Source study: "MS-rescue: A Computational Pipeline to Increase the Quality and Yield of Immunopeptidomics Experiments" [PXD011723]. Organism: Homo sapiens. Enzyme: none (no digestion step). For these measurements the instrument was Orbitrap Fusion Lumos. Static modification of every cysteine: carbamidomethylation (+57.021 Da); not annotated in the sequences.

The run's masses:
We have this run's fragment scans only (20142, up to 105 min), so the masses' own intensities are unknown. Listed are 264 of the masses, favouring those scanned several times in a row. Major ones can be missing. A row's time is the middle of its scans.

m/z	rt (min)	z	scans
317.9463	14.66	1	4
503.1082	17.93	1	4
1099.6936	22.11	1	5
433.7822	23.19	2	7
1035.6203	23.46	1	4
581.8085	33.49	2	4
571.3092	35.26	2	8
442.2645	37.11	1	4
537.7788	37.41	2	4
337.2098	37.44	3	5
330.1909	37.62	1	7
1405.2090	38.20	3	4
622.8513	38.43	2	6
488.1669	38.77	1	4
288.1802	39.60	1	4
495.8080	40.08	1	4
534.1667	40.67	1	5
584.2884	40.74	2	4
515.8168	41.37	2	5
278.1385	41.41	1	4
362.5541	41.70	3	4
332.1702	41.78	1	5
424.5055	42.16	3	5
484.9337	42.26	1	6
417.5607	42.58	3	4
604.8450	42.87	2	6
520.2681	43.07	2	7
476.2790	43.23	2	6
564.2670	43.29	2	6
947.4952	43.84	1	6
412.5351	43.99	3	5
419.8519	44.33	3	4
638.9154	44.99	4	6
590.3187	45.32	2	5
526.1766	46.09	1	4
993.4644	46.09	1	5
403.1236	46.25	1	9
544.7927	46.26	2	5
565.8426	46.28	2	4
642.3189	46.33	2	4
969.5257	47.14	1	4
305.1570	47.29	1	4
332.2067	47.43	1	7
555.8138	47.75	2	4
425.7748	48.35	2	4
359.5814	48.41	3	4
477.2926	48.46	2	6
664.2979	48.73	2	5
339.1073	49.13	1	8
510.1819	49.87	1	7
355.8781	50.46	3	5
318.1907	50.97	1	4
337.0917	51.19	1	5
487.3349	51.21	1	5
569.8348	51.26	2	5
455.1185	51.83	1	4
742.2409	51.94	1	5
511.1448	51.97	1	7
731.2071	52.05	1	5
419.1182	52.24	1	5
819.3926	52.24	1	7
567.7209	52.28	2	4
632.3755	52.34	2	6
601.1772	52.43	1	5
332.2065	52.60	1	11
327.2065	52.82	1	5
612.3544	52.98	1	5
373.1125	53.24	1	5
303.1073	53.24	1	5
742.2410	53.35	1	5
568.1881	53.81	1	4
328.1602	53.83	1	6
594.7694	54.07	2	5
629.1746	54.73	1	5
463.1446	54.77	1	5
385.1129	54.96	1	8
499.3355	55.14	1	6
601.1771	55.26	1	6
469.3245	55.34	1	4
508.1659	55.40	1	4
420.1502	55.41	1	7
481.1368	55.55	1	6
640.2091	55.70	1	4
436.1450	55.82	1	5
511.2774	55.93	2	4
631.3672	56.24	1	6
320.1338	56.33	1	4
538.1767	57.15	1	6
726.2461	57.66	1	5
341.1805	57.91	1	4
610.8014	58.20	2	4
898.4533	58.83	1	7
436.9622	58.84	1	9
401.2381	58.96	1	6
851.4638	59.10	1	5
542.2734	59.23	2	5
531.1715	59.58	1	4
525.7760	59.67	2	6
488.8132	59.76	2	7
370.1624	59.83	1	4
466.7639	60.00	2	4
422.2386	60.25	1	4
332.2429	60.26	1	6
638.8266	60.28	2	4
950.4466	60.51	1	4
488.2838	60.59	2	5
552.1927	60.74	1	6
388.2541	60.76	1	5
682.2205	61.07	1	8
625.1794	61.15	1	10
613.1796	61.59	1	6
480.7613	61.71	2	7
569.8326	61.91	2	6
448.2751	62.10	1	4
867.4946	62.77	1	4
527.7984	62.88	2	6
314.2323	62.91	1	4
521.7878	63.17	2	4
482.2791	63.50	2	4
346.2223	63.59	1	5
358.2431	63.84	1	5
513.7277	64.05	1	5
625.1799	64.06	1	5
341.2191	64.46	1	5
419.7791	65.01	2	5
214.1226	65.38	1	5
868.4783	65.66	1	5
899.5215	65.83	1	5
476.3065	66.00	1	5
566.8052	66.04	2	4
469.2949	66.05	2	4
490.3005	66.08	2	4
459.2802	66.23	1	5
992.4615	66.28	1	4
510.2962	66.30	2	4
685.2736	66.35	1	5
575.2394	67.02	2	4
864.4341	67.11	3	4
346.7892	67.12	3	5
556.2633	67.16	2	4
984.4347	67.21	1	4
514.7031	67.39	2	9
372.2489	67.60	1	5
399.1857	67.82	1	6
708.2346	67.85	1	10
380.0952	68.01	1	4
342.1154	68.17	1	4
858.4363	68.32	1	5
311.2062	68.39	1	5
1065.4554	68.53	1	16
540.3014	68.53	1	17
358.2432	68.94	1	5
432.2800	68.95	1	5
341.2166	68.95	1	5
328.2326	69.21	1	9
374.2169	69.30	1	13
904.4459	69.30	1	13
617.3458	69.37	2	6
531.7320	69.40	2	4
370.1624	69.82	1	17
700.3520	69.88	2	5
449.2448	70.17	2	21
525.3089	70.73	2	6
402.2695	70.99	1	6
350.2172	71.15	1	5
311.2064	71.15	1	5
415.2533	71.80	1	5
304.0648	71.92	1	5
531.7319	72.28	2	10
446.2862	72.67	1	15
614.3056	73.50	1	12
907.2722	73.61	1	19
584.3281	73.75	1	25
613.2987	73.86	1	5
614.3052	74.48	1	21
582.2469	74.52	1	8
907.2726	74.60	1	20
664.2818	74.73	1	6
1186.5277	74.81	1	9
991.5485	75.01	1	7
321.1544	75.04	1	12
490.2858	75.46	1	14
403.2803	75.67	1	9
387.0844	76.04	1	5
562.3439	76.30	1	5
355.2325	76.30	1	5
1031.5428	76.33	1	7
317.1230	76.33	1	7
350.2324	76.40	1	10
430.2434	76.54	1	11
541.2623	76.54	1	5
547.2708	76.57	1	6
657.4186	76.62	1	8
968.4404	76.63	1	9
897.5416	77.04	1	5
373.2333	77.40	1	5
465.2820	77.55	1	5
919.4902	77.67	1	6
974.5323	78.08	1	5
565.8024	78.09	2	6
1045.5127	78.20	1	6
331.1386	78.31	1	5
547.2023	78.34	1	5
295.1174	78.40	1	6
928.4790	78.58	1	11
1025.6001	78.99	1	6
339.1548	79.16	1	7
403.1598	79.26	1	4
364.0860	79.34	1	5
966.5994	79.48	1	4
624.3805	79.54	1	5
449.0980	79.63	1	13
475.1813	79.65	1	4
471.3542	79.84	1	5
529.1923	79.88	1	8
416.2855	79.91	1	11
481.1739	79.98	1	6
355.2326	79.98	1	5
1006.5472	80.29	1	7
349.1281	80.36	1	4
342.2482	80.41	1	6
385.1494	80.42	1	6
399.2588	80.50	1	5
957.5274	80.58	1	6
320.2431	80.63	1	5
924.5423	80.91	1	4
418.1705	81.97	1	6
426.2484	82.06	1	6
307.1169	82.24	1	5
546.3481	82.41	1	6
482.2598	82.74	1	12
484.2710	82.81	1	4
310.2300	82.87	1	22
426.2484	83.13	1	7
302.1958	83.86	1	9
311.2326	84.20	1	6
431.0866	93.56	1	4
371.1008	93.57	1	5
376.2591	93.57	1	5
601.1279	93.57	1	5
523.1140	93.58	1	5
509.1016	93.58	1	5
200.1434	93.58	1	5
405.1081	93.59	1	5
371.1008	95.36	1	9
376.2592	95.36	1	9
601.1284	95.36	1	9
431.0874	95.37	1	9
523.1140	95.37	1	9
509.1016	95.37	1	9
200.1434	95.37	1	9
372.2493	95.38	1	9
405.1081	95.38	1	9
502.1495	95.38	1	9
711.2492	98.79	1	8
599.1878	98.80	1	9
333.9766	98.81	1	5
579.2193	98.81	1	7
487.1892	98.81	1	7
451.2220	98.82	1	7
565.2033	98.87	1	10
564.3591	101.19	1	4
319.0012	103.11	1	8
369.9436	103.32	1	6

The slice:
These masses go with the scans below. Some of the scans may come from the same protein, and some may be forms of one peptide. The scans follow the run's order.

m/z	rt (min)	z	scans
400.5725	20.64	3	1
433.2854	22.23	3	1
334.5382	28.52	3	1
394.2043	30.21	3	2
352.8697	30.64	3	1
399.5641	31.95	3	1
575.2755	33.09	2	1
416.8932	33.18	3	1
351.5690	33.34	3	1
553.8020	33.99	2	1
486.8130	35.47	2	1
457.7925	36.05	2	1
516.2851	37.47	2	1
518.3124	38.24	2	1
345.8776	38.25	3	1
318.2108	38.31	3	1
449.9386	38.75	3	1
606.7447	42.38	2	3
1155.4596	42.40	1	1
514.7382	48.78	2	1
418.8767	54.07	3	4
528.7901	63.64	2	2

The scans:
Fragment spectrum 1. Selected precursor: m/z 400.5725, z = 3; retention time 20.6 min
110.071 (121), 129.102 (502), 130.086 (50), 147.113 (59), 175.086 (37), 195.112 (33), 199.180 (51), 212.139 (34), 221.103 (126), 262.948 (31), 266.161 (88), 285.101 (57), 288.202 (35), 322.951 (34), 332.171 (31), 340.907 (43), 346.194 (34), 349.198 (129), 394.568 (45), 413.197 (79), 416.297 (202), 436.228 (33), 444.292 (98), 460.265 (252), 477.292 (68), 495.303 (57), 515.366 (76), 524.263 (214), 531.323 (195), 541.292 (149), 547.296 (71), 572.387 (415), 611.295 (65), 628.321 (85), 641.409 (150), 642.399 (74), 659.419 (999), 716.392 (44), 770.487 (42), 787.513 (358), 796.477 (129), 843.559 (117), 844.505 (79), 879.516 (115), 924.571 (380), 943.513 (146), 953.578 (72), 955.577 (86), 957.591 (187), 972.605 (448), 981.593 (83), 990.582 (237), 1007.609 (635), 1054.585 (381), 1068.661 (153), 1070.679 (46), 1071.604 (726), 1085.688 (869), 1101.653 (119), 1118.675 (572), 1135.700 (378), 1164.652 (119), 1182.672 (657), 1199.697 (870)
Peaks accounted for: 659.42: y6, 1199.70: prec, 1071.60: y9, 1007.61: y9-CH4SO, 129.10: y1-H2O, 572.39: y5, 1054.59: y9-NH3, 924.57: y8, 787.51: y7, 524.26: b4-NH3, 416.30: y3, 641.41: y6-H2O, 541.29: b4, 349.20: b3-CH4SO, 110.07: H immonium, 628.32: b5, 413.20: b3, 515.37: y4, 642.40: y6-NH3, 477.29: b4-CH4SO, 611.30: b5-NH3, 147.11: y1, 130.09: y1-NH3, 394.57: prec-H2O^3, 770.49: y7-NH3, 212.14: b2-CH4SO
Possible identities: {"KM[+15.9949]HKSGVLRK": "99%"}
Source protein: Sterol regulatory element-binding protein 2 (SREBF2, Q12772)

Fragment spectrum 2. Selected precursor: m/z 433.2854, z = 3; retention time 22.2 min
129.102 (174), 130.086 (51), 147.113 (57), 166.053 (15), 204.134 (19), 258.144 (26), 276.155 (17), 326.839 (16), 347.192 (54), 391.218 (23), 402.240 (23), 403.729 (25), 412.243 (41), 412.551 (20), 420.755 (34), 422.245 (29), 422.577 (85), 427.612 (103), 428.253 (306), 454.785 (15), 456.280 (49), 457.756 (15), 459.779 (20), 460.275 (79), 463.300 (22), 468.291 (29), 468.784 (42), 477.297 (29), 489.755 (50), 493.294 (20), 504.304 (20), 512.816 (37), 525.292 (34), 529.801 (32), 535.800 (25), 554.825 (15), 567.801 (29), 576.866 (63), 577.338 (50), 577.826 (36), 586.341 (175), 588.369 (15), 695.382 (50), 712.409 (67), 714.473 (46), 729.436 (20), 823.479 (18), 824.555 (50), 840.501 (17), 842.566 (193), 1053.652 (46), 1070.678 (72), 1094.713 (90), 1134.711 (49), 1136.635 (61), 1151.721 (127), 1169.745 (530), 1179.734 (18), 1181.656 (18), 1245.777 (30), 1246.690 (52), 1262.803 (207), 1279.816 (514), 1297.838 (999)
Peaks accounted for: 1297.84: prec, 1169.75: y10, 842.57: y7, 129.10: y1-H2O, 427.61: prec-NH3^3, 1094.71: b9, 1070.68: y9, 576.87: y10-NH3^2, 147.11: y1, 130.09: y1-NH3, 1134.71: b10-NH3, 456.28: b4, 1053.65: y9-NH3, 204.13: y2
Possible identities: {"KVLDRRVVKGK": "99%"}
Source protein: Chromobox protein homolog 1 (CBX1, P83916)
Looks chimeric with: KIREANKLAEK (3+, m/z 433.93): 276.16: y2, 347.19: y3, 460.28: y4, 588.37: y5, 712.41: b6, 840.50: b7

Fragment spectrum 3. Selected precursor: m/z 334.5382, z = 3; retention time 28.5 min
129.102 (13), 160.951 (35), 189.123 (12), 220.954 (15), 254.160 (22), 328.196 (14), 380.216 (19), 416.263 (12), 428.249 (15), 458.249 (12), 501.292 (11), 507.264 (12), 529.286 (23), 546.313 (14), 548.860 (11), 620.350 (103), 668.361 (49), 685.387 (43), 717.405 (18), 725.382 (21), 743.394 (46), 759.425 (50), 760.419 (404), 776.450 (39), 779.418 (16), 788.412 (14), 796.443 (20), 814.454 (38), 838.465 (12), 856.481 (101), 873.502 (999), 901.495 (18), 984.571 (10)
Peaks accounted for: 873.50: y8, 620.35: y6, 856.48: y8-NH3, 759.43: y7-NH3, 685.39: int(PRGFAR), 776.45: y7, 529.29: int(PRGFA), 254.16: int(PR), 380.22: y7-NH3^2, 328.20: y3-NH3, 458.25: int(PRGF), 189.12: y2, 416.26: y4
Possible identities: {"KPRGFARGL": "99%"}
Source protein: Chromobox protein homolog 1 (CBX1, P83916) (or a close relative)

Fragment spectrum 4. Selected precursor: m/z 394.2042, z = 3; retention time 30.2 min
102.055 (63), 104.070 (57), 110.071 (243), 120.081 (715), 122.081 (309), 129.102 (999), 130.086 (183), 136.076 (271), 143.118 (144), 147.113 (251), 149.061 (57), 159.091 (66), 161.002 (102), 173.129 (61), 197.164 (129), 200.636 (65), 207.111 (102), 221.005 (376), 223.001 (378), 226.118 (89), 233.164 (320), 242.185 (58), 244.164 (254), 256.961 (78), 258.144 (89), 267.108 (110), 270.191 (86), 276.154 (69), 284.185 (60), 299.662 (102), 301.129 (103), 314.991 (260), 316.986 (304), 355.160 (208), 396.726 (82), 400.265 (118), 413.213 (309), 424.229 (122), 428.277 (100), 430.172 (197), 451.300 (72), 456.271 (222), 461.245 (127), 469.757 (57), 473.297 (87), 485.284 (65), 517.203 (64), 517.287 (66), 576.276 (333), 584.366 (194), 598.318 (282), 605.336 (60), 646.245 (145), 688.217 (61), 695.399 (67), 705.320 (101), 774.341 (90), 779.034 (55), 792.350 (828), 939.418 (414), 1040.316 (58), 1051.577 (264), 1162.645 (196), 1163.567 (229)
Peaks accounted for: 129.10: y1-H2O, 792.35: y6, 120.08: F immonium, 939.42: y7, 576.28: y4, 413.21: y3, 136.08: Y immonium, 147.11: y1, 110.07: H immonium, 430.17: int(EYH), 130.09: y1-NH3, 207.11: y3^2, 705.32: y5, 774.34: y6-H2O, 258.14: y2-H2O, 276.15: y2, 517.20: int(SEYH), 102.06: E immonium, 242.19: b2
Possible identities: {"KLFSEYHEK": "99%"}
Source protein: Haloacid dehalogenase-like hydrolase domain-containing 5 (HDHD5, Q9BXW7)

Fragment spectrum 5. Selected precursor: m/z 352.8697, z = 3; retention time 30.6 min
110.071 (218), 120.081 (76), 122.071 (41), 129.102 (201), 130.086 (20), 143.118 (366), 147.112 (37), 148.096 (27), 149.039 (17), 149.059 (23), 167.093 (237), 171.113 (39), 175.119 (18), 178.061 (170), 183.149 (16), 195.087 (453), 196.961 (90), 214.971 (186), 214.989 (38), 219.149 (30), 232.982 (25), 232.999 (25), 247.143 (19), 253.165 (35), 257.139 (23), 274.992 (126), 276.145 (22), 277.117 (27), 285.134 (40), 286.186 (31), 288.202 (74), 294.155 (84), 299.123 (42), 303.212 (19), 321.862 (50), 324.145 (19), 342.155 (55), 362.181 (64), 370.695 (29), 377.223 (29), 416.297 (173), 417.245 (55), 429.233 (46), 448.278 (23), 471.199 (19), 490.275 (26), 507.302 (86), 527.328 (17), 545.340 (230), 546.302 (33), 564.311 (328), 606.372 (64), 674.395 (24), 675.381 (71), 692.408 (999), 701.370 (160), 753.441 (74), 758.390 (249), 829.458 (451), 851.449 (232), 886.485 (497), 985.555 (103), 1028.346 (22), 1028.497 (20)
Peaks accounted for: 692.41: y5, 886.49: y7, 195.09: int(GH), 829.46: y6, 143.12: a2, 167.09: int(GH-CO), 545.34: y4, 110.07: H immonium, 129.10: y1-H2O, 416.30: y3, 985.56: y8, 294.16: int(VGH), 120.08: F immonium, 675.38: y5-NH3, 342.16: int(GHF), 285.13: int(HF), 171.11: b2, 147.11: y1, 546.30: int(FELR), 286.19: y2-NH3, 277.12: int(FE), 674.40: y5-H2O, 257.14: int(HF-CO), 130.09: y1-NH3, 471.20: int(GHFE), 303.21: y2, 527.33: y4-H2O
Possible identities: {"AVGHFELRK": "99%"}
Source protein: Ankyrin repeat and SOCS box protein 8 (ASB8, Q9H765)

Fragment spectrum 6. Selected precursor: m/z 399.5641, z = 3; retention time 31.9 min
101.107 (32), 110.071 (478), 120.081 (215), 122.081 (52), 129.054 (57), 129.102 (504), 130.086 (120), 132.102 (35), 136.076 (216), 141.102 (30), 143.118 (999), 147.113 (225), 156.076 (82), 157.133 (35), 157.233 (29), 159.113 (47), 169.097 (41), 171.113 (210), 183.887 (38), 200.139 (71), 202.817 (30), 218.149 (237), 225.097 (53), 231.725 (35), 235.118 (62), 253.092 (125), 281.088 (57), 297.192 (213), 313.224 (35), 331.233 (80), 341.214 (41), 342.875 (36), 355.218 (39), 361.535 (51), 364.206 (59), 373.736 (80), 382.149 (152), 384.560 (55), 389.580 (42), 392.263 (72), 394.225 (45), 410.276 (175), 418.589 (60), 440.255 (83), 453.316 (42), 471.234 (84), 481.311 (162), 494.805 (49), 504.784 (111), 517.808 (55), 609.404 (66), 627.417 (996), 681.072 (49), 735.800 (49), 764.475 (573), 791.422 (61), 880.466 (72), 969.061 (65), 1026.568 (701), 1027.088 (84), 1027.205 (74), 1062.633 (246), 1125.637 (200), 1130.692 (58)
Peaks accounted for: 143.12: a2, 627.42: y6, 1026.57: y9, 764.48: y7, 129.10: y1-H2O, 110.07: H immonium, 218.15: y2, 147.11: y1, 120.08: F immonium, 297.19: int(PAK), 171.11: b2, 1125.64: y10, 410.28: int(PAKI), 481.31: int(PAKIA), 253.09: int(DH), 130.09: y1-NH3, 504.78: y9-H2O^2, 440.26: y8^2, 331.23: y3, 200.14: y2-H2O, 235.12: int(HP), 225.10: int(DH-CO), 169.10: int(PA), 313.22: y3-H2O, 101.11: K immonium, 141.10: int(PA-CO)
Possible identities: {"AVFDHPAKIAK": "99%"}
Source protein: Cyclin-T1 (CCNT1, O60563)

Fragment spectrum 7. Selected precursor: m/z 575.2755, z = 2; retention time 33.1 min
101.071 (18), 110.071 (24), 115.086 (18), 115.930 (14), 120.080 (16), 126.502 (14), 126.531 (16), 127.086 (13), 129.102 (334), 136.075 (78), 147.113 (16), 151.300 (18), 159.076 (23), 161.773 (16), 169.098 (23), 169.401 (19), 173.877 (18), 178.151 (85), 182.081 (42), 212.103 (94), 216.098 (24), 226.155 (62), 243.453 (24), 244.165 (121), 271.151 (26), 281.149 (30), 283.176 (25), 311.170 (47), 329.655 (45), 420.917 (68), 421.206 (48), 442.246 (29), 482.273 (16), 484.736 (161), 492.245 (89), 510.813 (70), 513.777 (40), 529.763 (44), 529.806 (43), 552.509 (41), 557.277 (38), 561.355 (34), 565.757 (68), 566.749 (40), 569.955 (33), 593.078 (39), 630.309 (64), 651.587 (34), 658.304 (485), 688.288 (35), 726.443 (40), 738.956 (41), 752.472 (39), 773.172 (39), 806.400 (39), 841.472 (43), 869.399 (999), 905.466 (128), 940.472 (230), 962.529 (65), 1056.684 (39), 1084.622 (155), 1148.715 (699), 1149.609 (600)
Peaks accounted for: 869.40: b7, 658.30: b5, 484.74: b8^2, 492.25: y4, 136.08: Y immonium, 630.31: a5, 311.17: int(PNV), 329.66: b5^2, 182.08: y1, 281.15: y2, 271.15: b2, 110.07: H immonium
Possible identities: {"NRHSYPNVY": "90%"}
Source protein: Zinc finger protein 654 (ZNF654, Q8IZM8)

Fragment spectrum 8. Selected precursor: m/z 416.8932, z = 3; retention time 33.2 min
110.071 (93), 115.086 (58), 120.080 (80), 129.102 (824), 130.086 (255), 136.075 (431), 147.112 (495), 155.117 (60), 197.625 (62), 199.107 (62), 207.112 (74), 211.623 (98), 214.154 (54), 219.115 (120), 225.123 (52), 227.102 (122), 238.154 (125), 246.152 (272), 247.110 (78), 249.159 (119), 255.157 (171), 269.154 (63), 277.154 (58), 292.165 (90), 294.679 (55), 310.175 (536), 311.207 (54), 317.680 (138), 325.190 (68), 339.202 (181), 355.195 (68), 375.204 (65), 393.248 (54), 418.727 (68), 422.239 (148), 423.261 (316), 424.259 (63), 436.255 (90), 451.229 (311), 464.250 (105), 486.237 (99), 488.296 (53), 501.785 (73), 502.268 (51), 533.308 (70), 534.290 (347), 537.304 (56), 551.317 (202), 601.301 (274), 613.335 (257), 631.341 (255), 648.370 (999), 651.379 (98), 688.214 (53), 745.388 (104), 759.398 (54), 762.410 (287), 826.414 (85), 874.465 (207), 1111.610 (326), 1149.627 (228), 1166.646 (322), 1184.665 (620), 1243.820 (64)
Peaks accounted for: 648.37: y5, 129.10: y1-H2O, 310.18: y2, 147.11: y1, 136.08: Y immonium, 534.29: y4-NH3, 423.26: y3, 762.41: b7-CH4SO, 601.30: b5, 130.09: y1-NH3, 631.34: y5-NH3, 874.47: y7, 551.32: y4, 339.20: int(PQI), 227.10: int(PE), 219.12: a2, 249.16: int(IY-CO), 292.17: y2-H2O, 826.41: b7, 247.11: b2, 501.79: y8^2, 533.31: y4-H2O, 355.20: int(KPE), 375.20: b3, 199.11: int(PE-CO), 277.15: int(IY), 537.30: b5-CH4SO, 311.21: b3-CH4SO, 759.40: y6-H2O, 502.27: int(PQIY)
Possible identities: {"M[+15.9949]VKPEPQIYK": "99%"}
Source protein: Bifunctional epoxide hydrolase 2 (EPHX2, P34913)

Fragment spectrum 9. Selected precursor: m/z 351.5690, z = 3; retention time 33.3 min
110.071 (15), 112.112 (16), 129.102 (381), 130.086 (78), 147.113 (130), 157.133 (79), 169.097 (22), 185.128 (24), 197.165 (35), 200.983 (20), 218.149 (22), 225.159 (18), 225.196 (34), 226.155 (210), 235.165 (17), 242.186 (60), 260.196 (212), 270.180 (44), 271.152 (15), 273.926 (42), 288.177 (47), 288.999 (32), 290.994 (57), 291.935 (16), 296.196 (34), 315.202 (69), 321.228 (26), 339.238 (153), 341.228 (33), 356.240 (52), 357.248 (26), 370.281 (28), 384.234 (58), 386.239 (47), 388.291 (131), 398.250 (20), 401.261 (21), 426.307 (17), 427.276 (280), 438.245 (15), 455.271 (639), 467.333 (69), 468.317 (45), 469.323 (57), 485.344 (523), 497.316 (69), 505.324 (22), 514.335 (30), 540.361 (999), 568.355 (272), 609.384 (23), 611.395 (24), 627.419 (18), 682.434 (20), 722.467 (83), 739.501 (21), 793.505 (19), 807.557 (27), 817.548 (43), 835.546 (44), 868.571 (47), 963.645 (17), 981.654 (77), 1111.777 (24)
Peaks accounted for: 540.36: a6, 455.27: b5, 485.34: y4, 129.10: y1-H2O, 427.28: a5, 568.36: b6, 260.20: y2, 226.16: int(PK), 339.24: int(LPK), 388.29: y3, 147.11: y1, 157.13: a2, 130.09: y1-NH3, 981.65: y9, 467.33: y4-H2O, 384.23: int(IRGG), 868.57: y8, 468.32: y4-NH3, 341.23: b3, 370.28: y3-H2O, 185.13: b2, 398.25: b4, 793.51: b8, 271.15: int(RGG), 438.25: b5-NH3
Possible identities: {"AIRGGLPKLK": "99%"}
Source protein: Ran GTPase-activating protein 1 (RANGAP1, P46060)
Looks chimeric with: KLALLKAPAK (3+, m/z 351.58): 218.15: y2, 242.19: b2, 315.20: y3, 386.24: y4, 426.31: b4, 514.34: y5, 627.42: y6

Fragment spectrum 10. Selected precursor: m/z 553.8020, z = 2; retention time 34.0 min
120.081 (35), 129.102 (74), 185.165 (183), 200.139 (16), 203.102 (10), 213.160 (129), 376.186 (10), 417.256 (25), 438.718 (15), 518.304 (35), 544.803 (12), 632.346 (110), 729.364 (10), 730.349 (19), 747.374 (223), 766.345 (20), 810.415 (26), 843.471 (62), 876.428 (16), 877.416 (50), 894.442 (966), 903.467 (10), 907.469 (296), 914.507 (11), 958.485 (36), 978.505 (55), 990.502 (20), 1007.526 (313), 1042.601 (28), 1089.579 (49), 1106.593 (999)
Peaks accounted for: 1106.59: prec, 894.44: y8, 1007.53: y9, 747.37: b7, 185.17: a2, 213.16: b2, 632.35: y6, 129.10: y1-H2O, 877.42: y8-NH3, 120.08: F immonium, 518.30: y5, 417.26: y4, 990.50: y9-NH3, 876.43: y8-H2O, 438.72: y8-H2O^2, 376.19: int(LFD), 903.47: b8
Possible identities: {"VLFDNTGRGK": "99%"}
Source protein: AP-1 complex subunit mu-1 (AP1M1, Q9BXS5)

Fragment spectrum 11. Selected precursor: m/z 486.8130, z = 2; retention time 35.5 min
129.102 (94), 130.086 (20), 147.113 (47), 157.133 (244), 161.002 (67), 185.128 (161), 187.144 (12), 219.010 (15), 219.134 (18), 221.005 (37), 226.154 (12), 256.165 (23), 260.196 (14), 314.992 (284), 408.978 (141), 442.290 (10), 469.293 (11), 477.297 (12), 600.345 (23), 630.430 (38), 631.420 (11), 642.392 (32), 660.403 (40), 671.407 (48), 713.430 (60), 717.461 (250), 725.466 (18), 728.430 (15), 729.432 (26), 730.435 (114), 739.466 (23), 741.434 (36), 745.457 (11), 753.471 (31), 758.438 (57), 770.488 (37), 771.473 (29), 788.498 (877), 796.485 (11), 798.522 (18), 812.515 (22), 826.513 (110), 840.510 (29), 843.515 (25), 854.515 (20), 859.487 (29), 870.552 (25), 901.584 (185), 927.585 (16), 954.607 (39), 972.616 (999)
Peaks accounted for: 972.62: prec, 788.50: y7, 717.46: y6, 157.13: a2, 901.58: y8, 185.13: b2, 826.51: b8, 129.10: y1-H2O, 713.43: b7, 147.11: y1, 630.43: y5, 770.49: y7-H2O, 771.47: y7-NH3, 256.17: b3, 600.35: b6, 130.09: y1-NH3, 798.52: a8, 260.20: y2, 442.29: y8-H2O^2
Possible identities: {"ALASTRILK": "99%"}
Source protein: Golgi-associated plant pathogenesis-related protein 1 (GLIPR2, Q9H4G4)

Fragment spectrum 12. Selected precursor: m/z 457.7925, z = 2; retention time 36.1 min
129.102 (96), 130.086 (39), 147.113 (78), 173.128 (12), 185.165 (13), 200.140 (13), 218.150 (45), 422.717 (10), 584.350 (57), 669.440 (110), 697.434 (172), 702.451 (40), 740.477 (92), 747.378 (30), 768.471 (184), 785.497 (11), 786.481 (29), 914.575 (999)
Peaks accounted for: 914.58: prec, 768.47: b8, 697.43: b7, 669.44: a7, 129.10: y1-H2O, 740.48: a8, 147.11: y1, 584.35: b6, 218.15: y2, 130.09: y1-NH3, 200.14: y2-H2O, 173.13: a2
Possible identities: {"SLRGIGLAK": "90%", "KRGEIIAK": "5%"}
Source protein: Exonuclease 1 (EXO1, Q9UQ84)

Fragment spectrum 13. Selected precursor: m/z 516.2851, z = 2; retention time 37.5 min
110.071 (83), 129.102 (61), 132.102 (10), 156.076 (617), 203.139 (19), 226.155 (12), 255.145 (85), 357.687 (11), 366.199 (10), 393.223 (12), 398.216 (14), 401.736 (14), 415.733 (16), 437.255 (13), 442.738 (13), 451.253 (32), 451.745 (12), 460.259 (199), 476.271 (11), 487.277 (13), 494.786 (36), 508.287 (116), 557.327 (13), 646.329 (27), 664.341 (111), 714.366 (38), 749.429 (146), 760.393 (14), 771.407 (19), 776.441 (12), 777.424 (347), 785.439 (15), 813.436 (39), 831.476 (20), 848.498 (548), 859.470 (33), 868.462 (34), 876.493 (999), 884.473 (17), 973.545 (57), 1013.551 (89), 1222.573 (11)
Peaks accounted for: 876.49: b8, 156.08: y1, 848.50: a8, 777.42: b7, 749.43: a7, 664.34: b6, 255.15: y2, 110.07: H immonium, 859.47: b8-NH3, 646.33: b6-H2O, 760.39: b7-NH3
Possible identities: {"RLYSGSLVH": "90%"}
Source protein: Single-strand DNA endonuclease ASTE1 (ASTE1, Q2TB18)

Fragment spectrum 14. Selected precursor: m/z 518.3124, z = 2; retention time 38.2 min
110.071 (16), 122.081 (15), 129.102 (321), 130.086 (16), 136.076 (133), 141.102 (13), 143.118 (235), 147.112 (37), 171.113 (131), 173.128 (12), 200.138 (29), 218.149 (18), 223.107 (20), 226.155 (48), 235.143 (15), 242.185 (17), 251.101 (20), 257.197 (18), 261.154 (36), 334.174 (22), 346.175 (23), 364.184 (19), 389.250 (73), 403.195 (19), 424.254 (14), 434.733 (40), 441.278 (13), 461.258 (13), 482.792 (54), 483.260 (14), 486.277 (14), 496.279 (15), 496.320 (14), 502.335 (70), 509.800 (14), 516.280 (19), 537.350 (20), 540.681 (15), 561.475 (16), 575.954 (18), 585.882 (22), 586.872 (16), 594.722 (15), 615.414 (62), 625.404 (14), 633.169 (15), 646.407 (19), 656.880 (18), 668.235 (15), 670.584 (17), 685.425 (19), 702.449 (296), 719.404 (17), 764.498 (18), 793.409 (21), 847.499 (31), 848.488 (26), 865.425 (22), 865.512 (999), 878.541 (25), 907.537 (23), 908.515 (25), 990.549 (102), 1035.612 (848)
Peaks accounted for: 865.51: y7, 1035.61: prec, 129.10: y1-H2O, 702.45: y6, 143.12: a2, 136.08: Y immonium, 171.11: b2, 389.25: y3, 502.34: y4, 615.41: y5, 482.79: y8^2, 147.11: y1, 261.15: y2, 847.50: y7-H2O, 848.49: y7-NH3, 346.18: int(YSL-H2O), 334.17: b3, 223.11: int(YS-CO), 251.10: int(YS), 516.28: b5-H2O, 403.20: b4-H2O, 364.18: int(YSL), 685.43: y6-NH3, 242.19: int(IK), 130.09: y1-NH3, 509.80: prec-NH3^2, 424.25: y7-H2O^2
Possible identities: {"AVYSLIKNK": "99%"}
Source protein: 5'-AMP-activated protein kinase subunit gamma-2 (PRKAG2, Q9UGJ0)

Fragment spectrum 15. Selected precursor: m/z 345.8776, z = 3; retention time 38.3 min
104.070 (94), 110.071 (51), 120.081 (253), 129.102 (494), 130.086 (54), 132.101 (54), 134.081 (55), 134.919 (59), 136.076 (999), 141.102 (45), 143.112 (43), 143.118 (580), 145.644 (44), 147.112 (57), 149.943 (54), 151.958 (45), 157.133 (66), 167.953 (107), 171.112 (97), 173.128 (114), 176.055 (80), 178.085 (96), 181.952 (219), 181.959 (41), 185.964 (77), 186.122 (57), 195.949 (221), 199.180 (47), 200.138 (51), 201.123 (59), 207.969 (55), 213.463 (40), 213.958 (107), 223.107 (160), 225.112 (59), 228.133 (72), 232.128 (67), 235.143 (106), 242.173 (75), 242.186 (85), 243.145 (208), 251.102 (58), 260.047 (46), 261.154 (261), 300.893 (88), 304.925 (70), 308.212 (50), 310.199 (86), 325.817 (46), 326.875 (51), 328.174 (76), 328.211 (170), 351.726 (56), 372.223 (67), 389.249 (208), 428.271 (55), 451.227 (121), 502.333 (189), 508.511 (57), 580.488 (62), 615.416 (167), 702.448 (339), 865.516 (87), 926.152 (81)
The same neutral mass as scan 14, in a different charge state and at about the same time. The peaks in common include that scan's b2, y1, y2, y3, y4, y5, y6 and y7.
Peaks accounted for: 136.08: Y immonium, 143.12: a2, 129.10: y1-H2O, 702.45: y6, 261.15: y2, 243.15: y2-H2O, 389.25: y3, 502.33: y4, 615.42: y5, 223.11: int(YS-CO), 173.13: int(SL-CO), 171.11: b2, 865.52: y7, 242.19: int(IK), 372.22: y3-NH3, 201.12: int(SL), 251.10: int(YS), 147.11: y1, 351.73: y6^2, 130.09: y1-NH3, 308.21: y5^2
Possible identities: {"AVYSLIKNK": "99%"}
Source protein: 5'-AMP-activated protein kinase subunit gamma-2 (PRKAG2, Q9UGJ0)

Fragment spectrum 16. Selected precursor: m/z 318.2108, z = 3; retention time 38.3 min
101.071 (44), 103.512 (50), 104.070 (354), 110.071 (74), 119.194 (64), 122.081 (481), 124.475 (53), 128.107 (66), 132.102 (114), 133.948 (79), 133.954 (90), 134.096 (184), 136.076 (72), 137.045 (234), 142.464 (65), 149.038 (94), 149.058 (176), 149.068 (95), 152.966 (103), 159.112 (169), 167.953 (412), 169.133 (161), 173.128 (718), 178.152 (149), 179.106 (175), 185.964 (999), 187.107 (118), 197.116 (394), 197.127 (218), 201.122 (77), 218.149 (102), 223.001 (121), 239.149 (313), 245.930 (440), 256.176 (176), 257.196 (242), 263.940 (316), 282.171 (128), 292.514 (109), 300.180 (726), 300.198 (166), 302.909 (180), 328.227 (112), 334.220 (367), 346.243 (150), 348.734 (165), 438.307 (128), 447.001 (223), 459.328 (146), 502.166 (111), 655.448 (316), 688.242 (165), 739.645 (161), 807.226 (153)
Peaks accounted for: 173.13: a2, 655.45: y6, 346.24: y3, 459.33: y4, 328.23: y6^2, 218.15: y2, 201.12: b2
Possible identities: {"SLPPVLKAK": "90%"}
Source protein: General transcription factor IIH subunit 3 (GTF2H3, Q13889)

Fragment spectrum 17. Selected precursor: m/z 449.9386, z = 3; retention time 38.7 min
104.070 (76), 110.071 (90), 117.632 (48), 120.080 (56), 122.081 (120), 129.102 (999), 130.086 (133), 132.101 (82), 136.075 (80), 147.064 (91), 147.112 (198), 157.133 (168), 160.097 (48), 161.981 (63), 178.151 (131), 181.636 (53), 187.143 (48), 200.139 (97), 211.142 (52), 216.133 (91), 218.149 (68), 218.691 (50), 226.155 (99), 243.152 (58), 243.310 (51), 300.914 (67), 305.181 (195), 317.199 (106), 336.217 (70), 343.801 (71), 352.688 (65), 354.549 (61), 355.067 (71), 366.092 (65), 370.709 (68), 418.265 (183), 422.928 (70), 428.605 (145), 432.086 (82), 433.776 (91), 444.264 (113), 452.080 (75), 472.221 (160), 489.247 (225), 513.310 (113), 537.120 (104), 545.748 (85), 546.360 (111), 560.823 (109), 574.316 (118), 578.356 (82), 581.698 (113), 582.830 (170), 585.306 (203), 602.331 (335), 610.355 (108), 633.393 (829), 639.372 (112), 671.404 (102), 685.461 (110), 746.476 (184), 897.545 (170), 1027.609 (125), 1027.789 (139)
Peaks accounted for: 129.10: y1-H2O, 633.39: y6, 602.33: b5, 489.25: b4, 585.31: b5-NH3, 147.11: y1, 305.18: y3, 746.48: y7, 418.27: y4, 472.22: b4-NH3, 428.61: prec-CH4SO^3, 130.09: y1-NH3, 513.31: b9-H2O^2, 444.26: prec-NH3^3, 546.36: y5, 560.82: y10^2, 610.36: y11^2, 317.20: y6^2, 200.14: y2-H2O, 216.13: int(SK), 578.36: y11-CH4SO^2, 218.15: y2, 211.14: b2-NH3
Possible identities: {"KVM[+15.9949]NLISKLSAK": "99%"}
Source protein: Putative protein FAM10A5 (ST13P5, Q8NFI4) (or a close relative)

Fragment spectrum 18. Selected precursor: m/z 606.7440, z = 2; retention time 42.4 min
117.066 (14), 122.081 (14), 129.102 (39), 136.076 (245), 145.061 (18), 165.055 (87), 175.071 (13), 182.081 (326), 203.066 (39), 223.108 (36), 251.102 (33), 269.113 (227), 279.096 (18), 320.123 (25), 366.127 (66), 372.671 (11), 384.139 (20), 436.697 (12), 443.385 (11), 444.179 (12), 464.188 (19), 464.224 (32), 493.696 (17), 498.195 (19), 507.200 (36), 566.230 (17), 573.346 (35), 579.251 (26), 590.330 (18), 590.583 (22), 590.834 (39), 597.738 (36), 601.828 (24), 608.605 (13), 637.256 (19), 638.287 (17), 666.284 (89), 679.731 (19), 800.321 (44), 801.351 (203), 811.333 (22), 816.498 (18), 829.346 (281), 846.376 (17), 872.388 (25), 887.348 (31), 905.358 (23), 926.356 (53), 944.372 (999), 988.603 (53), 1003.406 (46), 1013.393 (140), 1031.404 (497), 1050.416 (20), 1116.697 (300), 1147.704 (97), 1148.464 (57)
Peaks accounted for: 944.37: b8, 1031.40: b9, 182.08: y1, 829.35: b7, 136.08: Y immonium, 269.11: y2, 801.35: a7, 1013.39: b9-H2O, 666.28: b6, 366.13: y3-H2O, 926.36: b8-H2O, 1003.41: a9, 203.07: int(DS), 507.20: b9-H2O^2, 597.74: prec-H2O^2, 251.10: y2-H2O, 464.22: b4, 887.35: y7-H2O, 579.25: b5, 905.36: y7, 811.33: b7-H2O, 1050.42: y8-H2O, 384.14: y3, 145.06: b2, 279.10: int(YD), 638.29: a6, 117.07: a2, 175.07: int(DS-CO), 444.18: y7-H2O^2
Possible identities: {"GSYRDSYDSY": "99%"}
Source protein: Cold-inducible RNA-binding protein (CIRBP, Q14011)

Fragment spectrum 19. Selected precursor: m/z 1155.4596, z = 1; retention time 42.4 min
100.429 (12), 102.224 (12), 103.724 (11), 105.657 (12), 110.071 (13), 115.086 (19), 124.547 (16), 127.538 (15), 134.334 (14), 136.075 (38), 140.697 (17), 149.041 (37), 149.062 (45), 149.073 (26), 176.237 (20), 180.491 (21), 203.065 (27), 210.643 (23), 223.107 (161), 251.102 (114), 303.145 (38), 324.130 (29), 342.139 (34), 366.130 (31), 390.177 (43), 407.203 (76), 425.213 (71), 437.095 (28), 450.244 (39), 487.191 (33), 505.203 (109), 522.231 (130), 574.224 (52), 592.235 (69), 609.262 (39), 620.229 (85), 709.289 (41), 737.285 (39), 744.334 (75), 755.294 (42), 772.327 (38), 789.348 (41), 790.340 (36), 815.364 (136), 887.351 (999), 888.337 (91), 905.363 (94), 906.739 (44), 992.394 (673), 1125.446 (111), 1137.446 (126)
Relative to scan 18, this peptide measures about 57.02 Da lighter. The peaks in common include scan 18's y7. Shifted by that mass: that scan's b4 to 407.20 (b3 here), b5 to 522.23 (b4 here), b6 to 609.26 (b5 here), b7 to 772.33 (b6 here), b8 to 887.35 (b7 here).
Peaks accounted for: 887.35: b7, 223.11: a2, 522.23: b4, 1137.45: prec-H2O, 251.10: b2, 505.20: b4-NH3, 905.36: y7, 888.34: y7-NH3, 407.20: b3, 744.33: a6, 592.24: b5-NH3, 755.29: b6-NH3, 609.26: b5, 136.08: Y immonium, 772.33: b6, 366.13: y3-H2O, 203.07: int(DS)
Possible identities: {"SYRDSYDSY": "99%"}
Source protein: Cold-inducible RNA-binding protein (CIRBP, Q14011)

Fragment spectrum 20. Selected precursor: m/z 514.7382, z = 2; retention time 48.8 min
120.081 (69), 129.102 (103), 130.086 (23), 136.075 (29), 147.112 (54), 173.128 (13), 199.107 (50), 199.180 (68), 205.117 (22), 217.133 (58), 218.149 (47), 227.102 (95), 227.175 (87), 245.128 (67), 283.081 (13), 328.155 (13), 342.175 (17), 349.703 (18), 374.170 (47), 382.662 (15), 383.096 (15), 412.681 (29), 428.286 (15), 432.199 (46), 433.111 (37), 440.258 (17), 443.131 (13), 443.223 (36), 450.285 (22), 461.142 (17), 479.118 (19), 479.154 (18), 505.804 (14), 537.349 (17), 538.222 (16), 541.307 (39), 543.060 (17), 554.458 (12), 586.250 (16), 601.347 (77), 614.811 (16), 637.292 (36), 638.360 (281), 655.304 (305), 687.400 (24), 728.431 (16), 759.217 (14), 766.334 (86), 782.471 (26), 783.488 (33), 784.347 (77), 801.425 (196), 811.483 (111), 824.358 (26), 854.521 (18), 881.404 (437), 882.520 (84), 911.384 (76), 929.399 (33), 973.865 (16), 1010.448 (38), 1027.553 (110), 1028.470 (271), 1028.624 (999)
Peaks accounted for: 881.40: y8, 655.30: y6, 1028.47: prec, 766.33: y7-H2O, 784.35: y7, 911.38: b8, 120.08: F immonium, 245.13: b2, 217.13: a2, 374.17: b3, 432.20: y8-H2O^2, 443.22: y4, 637.29: y6-H2O, 412.68: b7^2, 824.36: b7, 205.12: y2, 342.18: y3, 586.25: b5, 538.22: int(PDTHS), 328.16: y6^2
Possible identities: {"FPEPDTHSV": "99%"}
Source protein: Leucine-rich repeats and immunoglobulin-like domains protein 1 (LRIG1, Q96JA1)

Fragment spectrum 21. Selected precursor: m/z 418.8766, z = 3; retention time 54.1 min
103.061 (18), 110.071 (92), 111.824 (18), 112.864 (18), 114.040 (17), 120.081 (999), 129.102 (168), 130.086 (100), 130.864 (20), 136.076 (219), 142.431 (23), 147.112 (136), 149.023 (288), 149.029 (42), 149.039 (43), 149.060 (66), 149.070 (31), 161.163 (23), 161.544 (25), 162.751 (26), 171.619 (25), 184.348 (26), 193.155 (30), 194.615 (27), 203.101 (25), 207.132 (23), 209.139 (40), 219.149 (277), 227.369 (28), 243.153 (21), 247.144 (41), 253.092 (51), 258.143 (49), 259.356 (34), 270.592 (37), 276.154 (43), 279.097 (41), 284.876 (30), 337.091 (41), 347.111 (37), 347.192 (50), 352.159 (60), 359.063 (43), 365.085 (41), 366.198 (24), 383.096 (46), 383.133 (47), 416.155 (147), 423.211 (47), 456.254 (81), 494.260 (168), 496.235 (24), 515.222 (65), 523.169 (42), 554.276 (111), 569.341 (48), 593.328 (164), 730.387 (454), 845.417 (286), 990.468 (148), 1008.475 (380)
Peaks accounted for: 120.08: F immonium, 730.39: y6, 1008.48: y8, 845.42: y7, 219.15: a2, 136.08: Y immonium, 129.10: y1-H2O, 494.26: y4, 593.33: y5, 990.47: y8-H2O, 416.16: int(YDH), 147.11: y1, 554.28: y9^2, 130.09: y1-NH3, 110.07: H immonium, 515.22: int(VYDH), 352.16: int(DHV), 253.09: int(DH), 347.19: y3, 258.14: y2-H2O, 423.21: y7^2, 276.15: y2, 247.14: b2, 279.10: int(YD)
Possible identities: {"FVYDHVFAEK": "99%"}
Source protein: Cerebellar degeneration-related protein 2 (CDR2, Q01850)

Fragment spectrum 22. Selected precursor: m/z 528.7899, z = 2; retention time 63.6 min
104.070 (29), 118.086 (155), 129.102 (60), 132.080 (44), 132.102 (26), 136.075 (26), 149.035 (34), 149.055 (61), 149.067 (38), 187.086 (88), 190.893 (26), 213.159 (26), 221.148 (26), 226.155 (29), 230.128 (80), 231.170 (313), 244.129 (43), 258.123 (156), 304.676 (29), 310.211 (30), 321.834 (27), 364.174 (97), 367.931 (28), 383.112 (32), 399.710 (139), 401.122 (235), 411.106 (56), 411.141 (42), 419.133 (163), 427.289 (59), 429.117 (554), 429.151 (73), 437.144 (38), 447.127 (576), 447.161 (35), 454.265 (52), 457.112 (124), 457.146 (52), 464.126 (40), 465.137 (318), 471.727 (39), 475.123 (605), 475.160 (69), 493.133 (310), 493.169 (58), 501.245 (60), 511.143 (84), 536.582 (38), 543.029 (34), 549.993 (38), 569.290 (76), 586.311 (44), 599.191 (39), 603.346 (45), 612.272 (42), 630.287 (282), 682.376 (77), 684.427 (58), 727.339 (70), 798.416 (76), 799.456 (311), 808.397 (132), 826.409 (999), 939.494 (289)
Peaks accounted for: 826.41: b7, 231.17: y2, 799.46: y7, 939.49: b8, 630.29: b5, 258.12: b2, 118.09: y1, 808.40: b7-H2O, 364.17: b6^2, 230.13: a2, 798.42: a7, 727.34: b6, 501.25: b4, 427.29: y4, 684.43: y6, 454.27: int(KEPV), 612.27: b5-H2O, 310.21: int(PVL), 213.16: y2-H2O
Possible identities: {"AWDKEPVLV": "99%"}
Source protein: NADH dehydrogenase [ubiquinone] 1 alpha subcomplex subunit 3 (NDUFA3, O95167)

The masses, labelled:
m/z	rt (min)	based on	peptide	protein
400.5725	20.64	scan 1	KM[+15.9949]HKSGVLRK	SREBF2
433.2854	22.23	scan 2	KVLDRRVVKGK	CBX1
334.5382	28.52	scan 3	KPRGFARGL	CBX1 (or a close relative)
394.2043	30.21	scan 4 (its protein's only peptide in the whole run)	KLFSEYHEK	HDHD5 (rests on one peptide)
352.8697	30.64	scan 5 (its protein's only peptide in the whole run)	AVGHFELRK	ASB8 (rests on one peptide)
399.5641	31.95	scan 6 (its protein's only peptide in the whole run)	AVFDHPAKIAK	CCNT1 (rests on one peptide)
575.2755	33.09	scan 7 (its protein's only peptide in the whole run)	NRHSYPNVY	ZNF654 (rests on one peptide)
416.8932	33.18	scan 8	M[+15.9949]VKPEPQIYK	EPHX2
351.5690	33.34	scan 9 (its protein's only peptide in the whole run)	AIRGGLPKLK	RANGAP1 (rests on one peptide)
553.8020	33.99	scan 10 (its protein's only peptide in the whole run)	VLFDNTGRGK	AP1M1 (rests on one peptide)
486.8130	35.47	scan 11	ALASTRILK	GLIPR2
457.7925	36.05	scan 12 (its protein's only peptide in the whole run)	SLRGIGLAK	EXO1 (rests on one peptide)
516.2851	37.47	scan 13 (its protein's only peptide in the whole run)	RLYSGSLVH	ASTE1 (rests on one peptide)
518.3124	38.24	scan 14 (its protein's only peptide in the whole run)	AVYSLIKNK	PRKAG2 (rests on one peptide)
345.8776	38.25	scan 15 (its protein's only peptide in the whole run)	AVYSLIKNK	PRKAG2 (rests on one peptide)
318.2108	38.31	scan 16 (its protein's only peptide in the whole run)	SLPPVLKAK	GTF2H3 (rests on one peptide)
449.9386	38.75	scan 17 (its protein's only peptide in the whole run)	KVM[+15.9949]NLISKLSAK	ST13P5 (or a close relative) (rests on one peptide)
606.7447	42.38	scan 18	GSYRDSYDSY	CIRBP
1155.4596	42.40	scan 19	SYRDSYDSY	CIRBP
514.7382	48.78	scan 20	FPEPDTHSV	LRIG1
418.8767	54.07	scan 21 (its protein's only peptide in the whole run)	FVYDHVFAEK	CDR2 (rests on one peptide)
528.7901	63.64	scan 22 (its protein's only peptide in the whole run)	AWDKEPVLV	NDUFA3 (rests on one peptide)

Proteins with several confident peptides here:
- Scans 2 and 3: 2 peptides of Chromobox protein homolog 1 (CBX1, P83916). These scans cover residues 25-35 and 109-117 of its 185 residues. 1 of the peptides could also come from a close relative.
- Scans 18 and 19: 2 peptides of Cold-inducible RNA-binding protein (CIRBP, Q14011). These scans cover residues 158-167 of its 172 residues.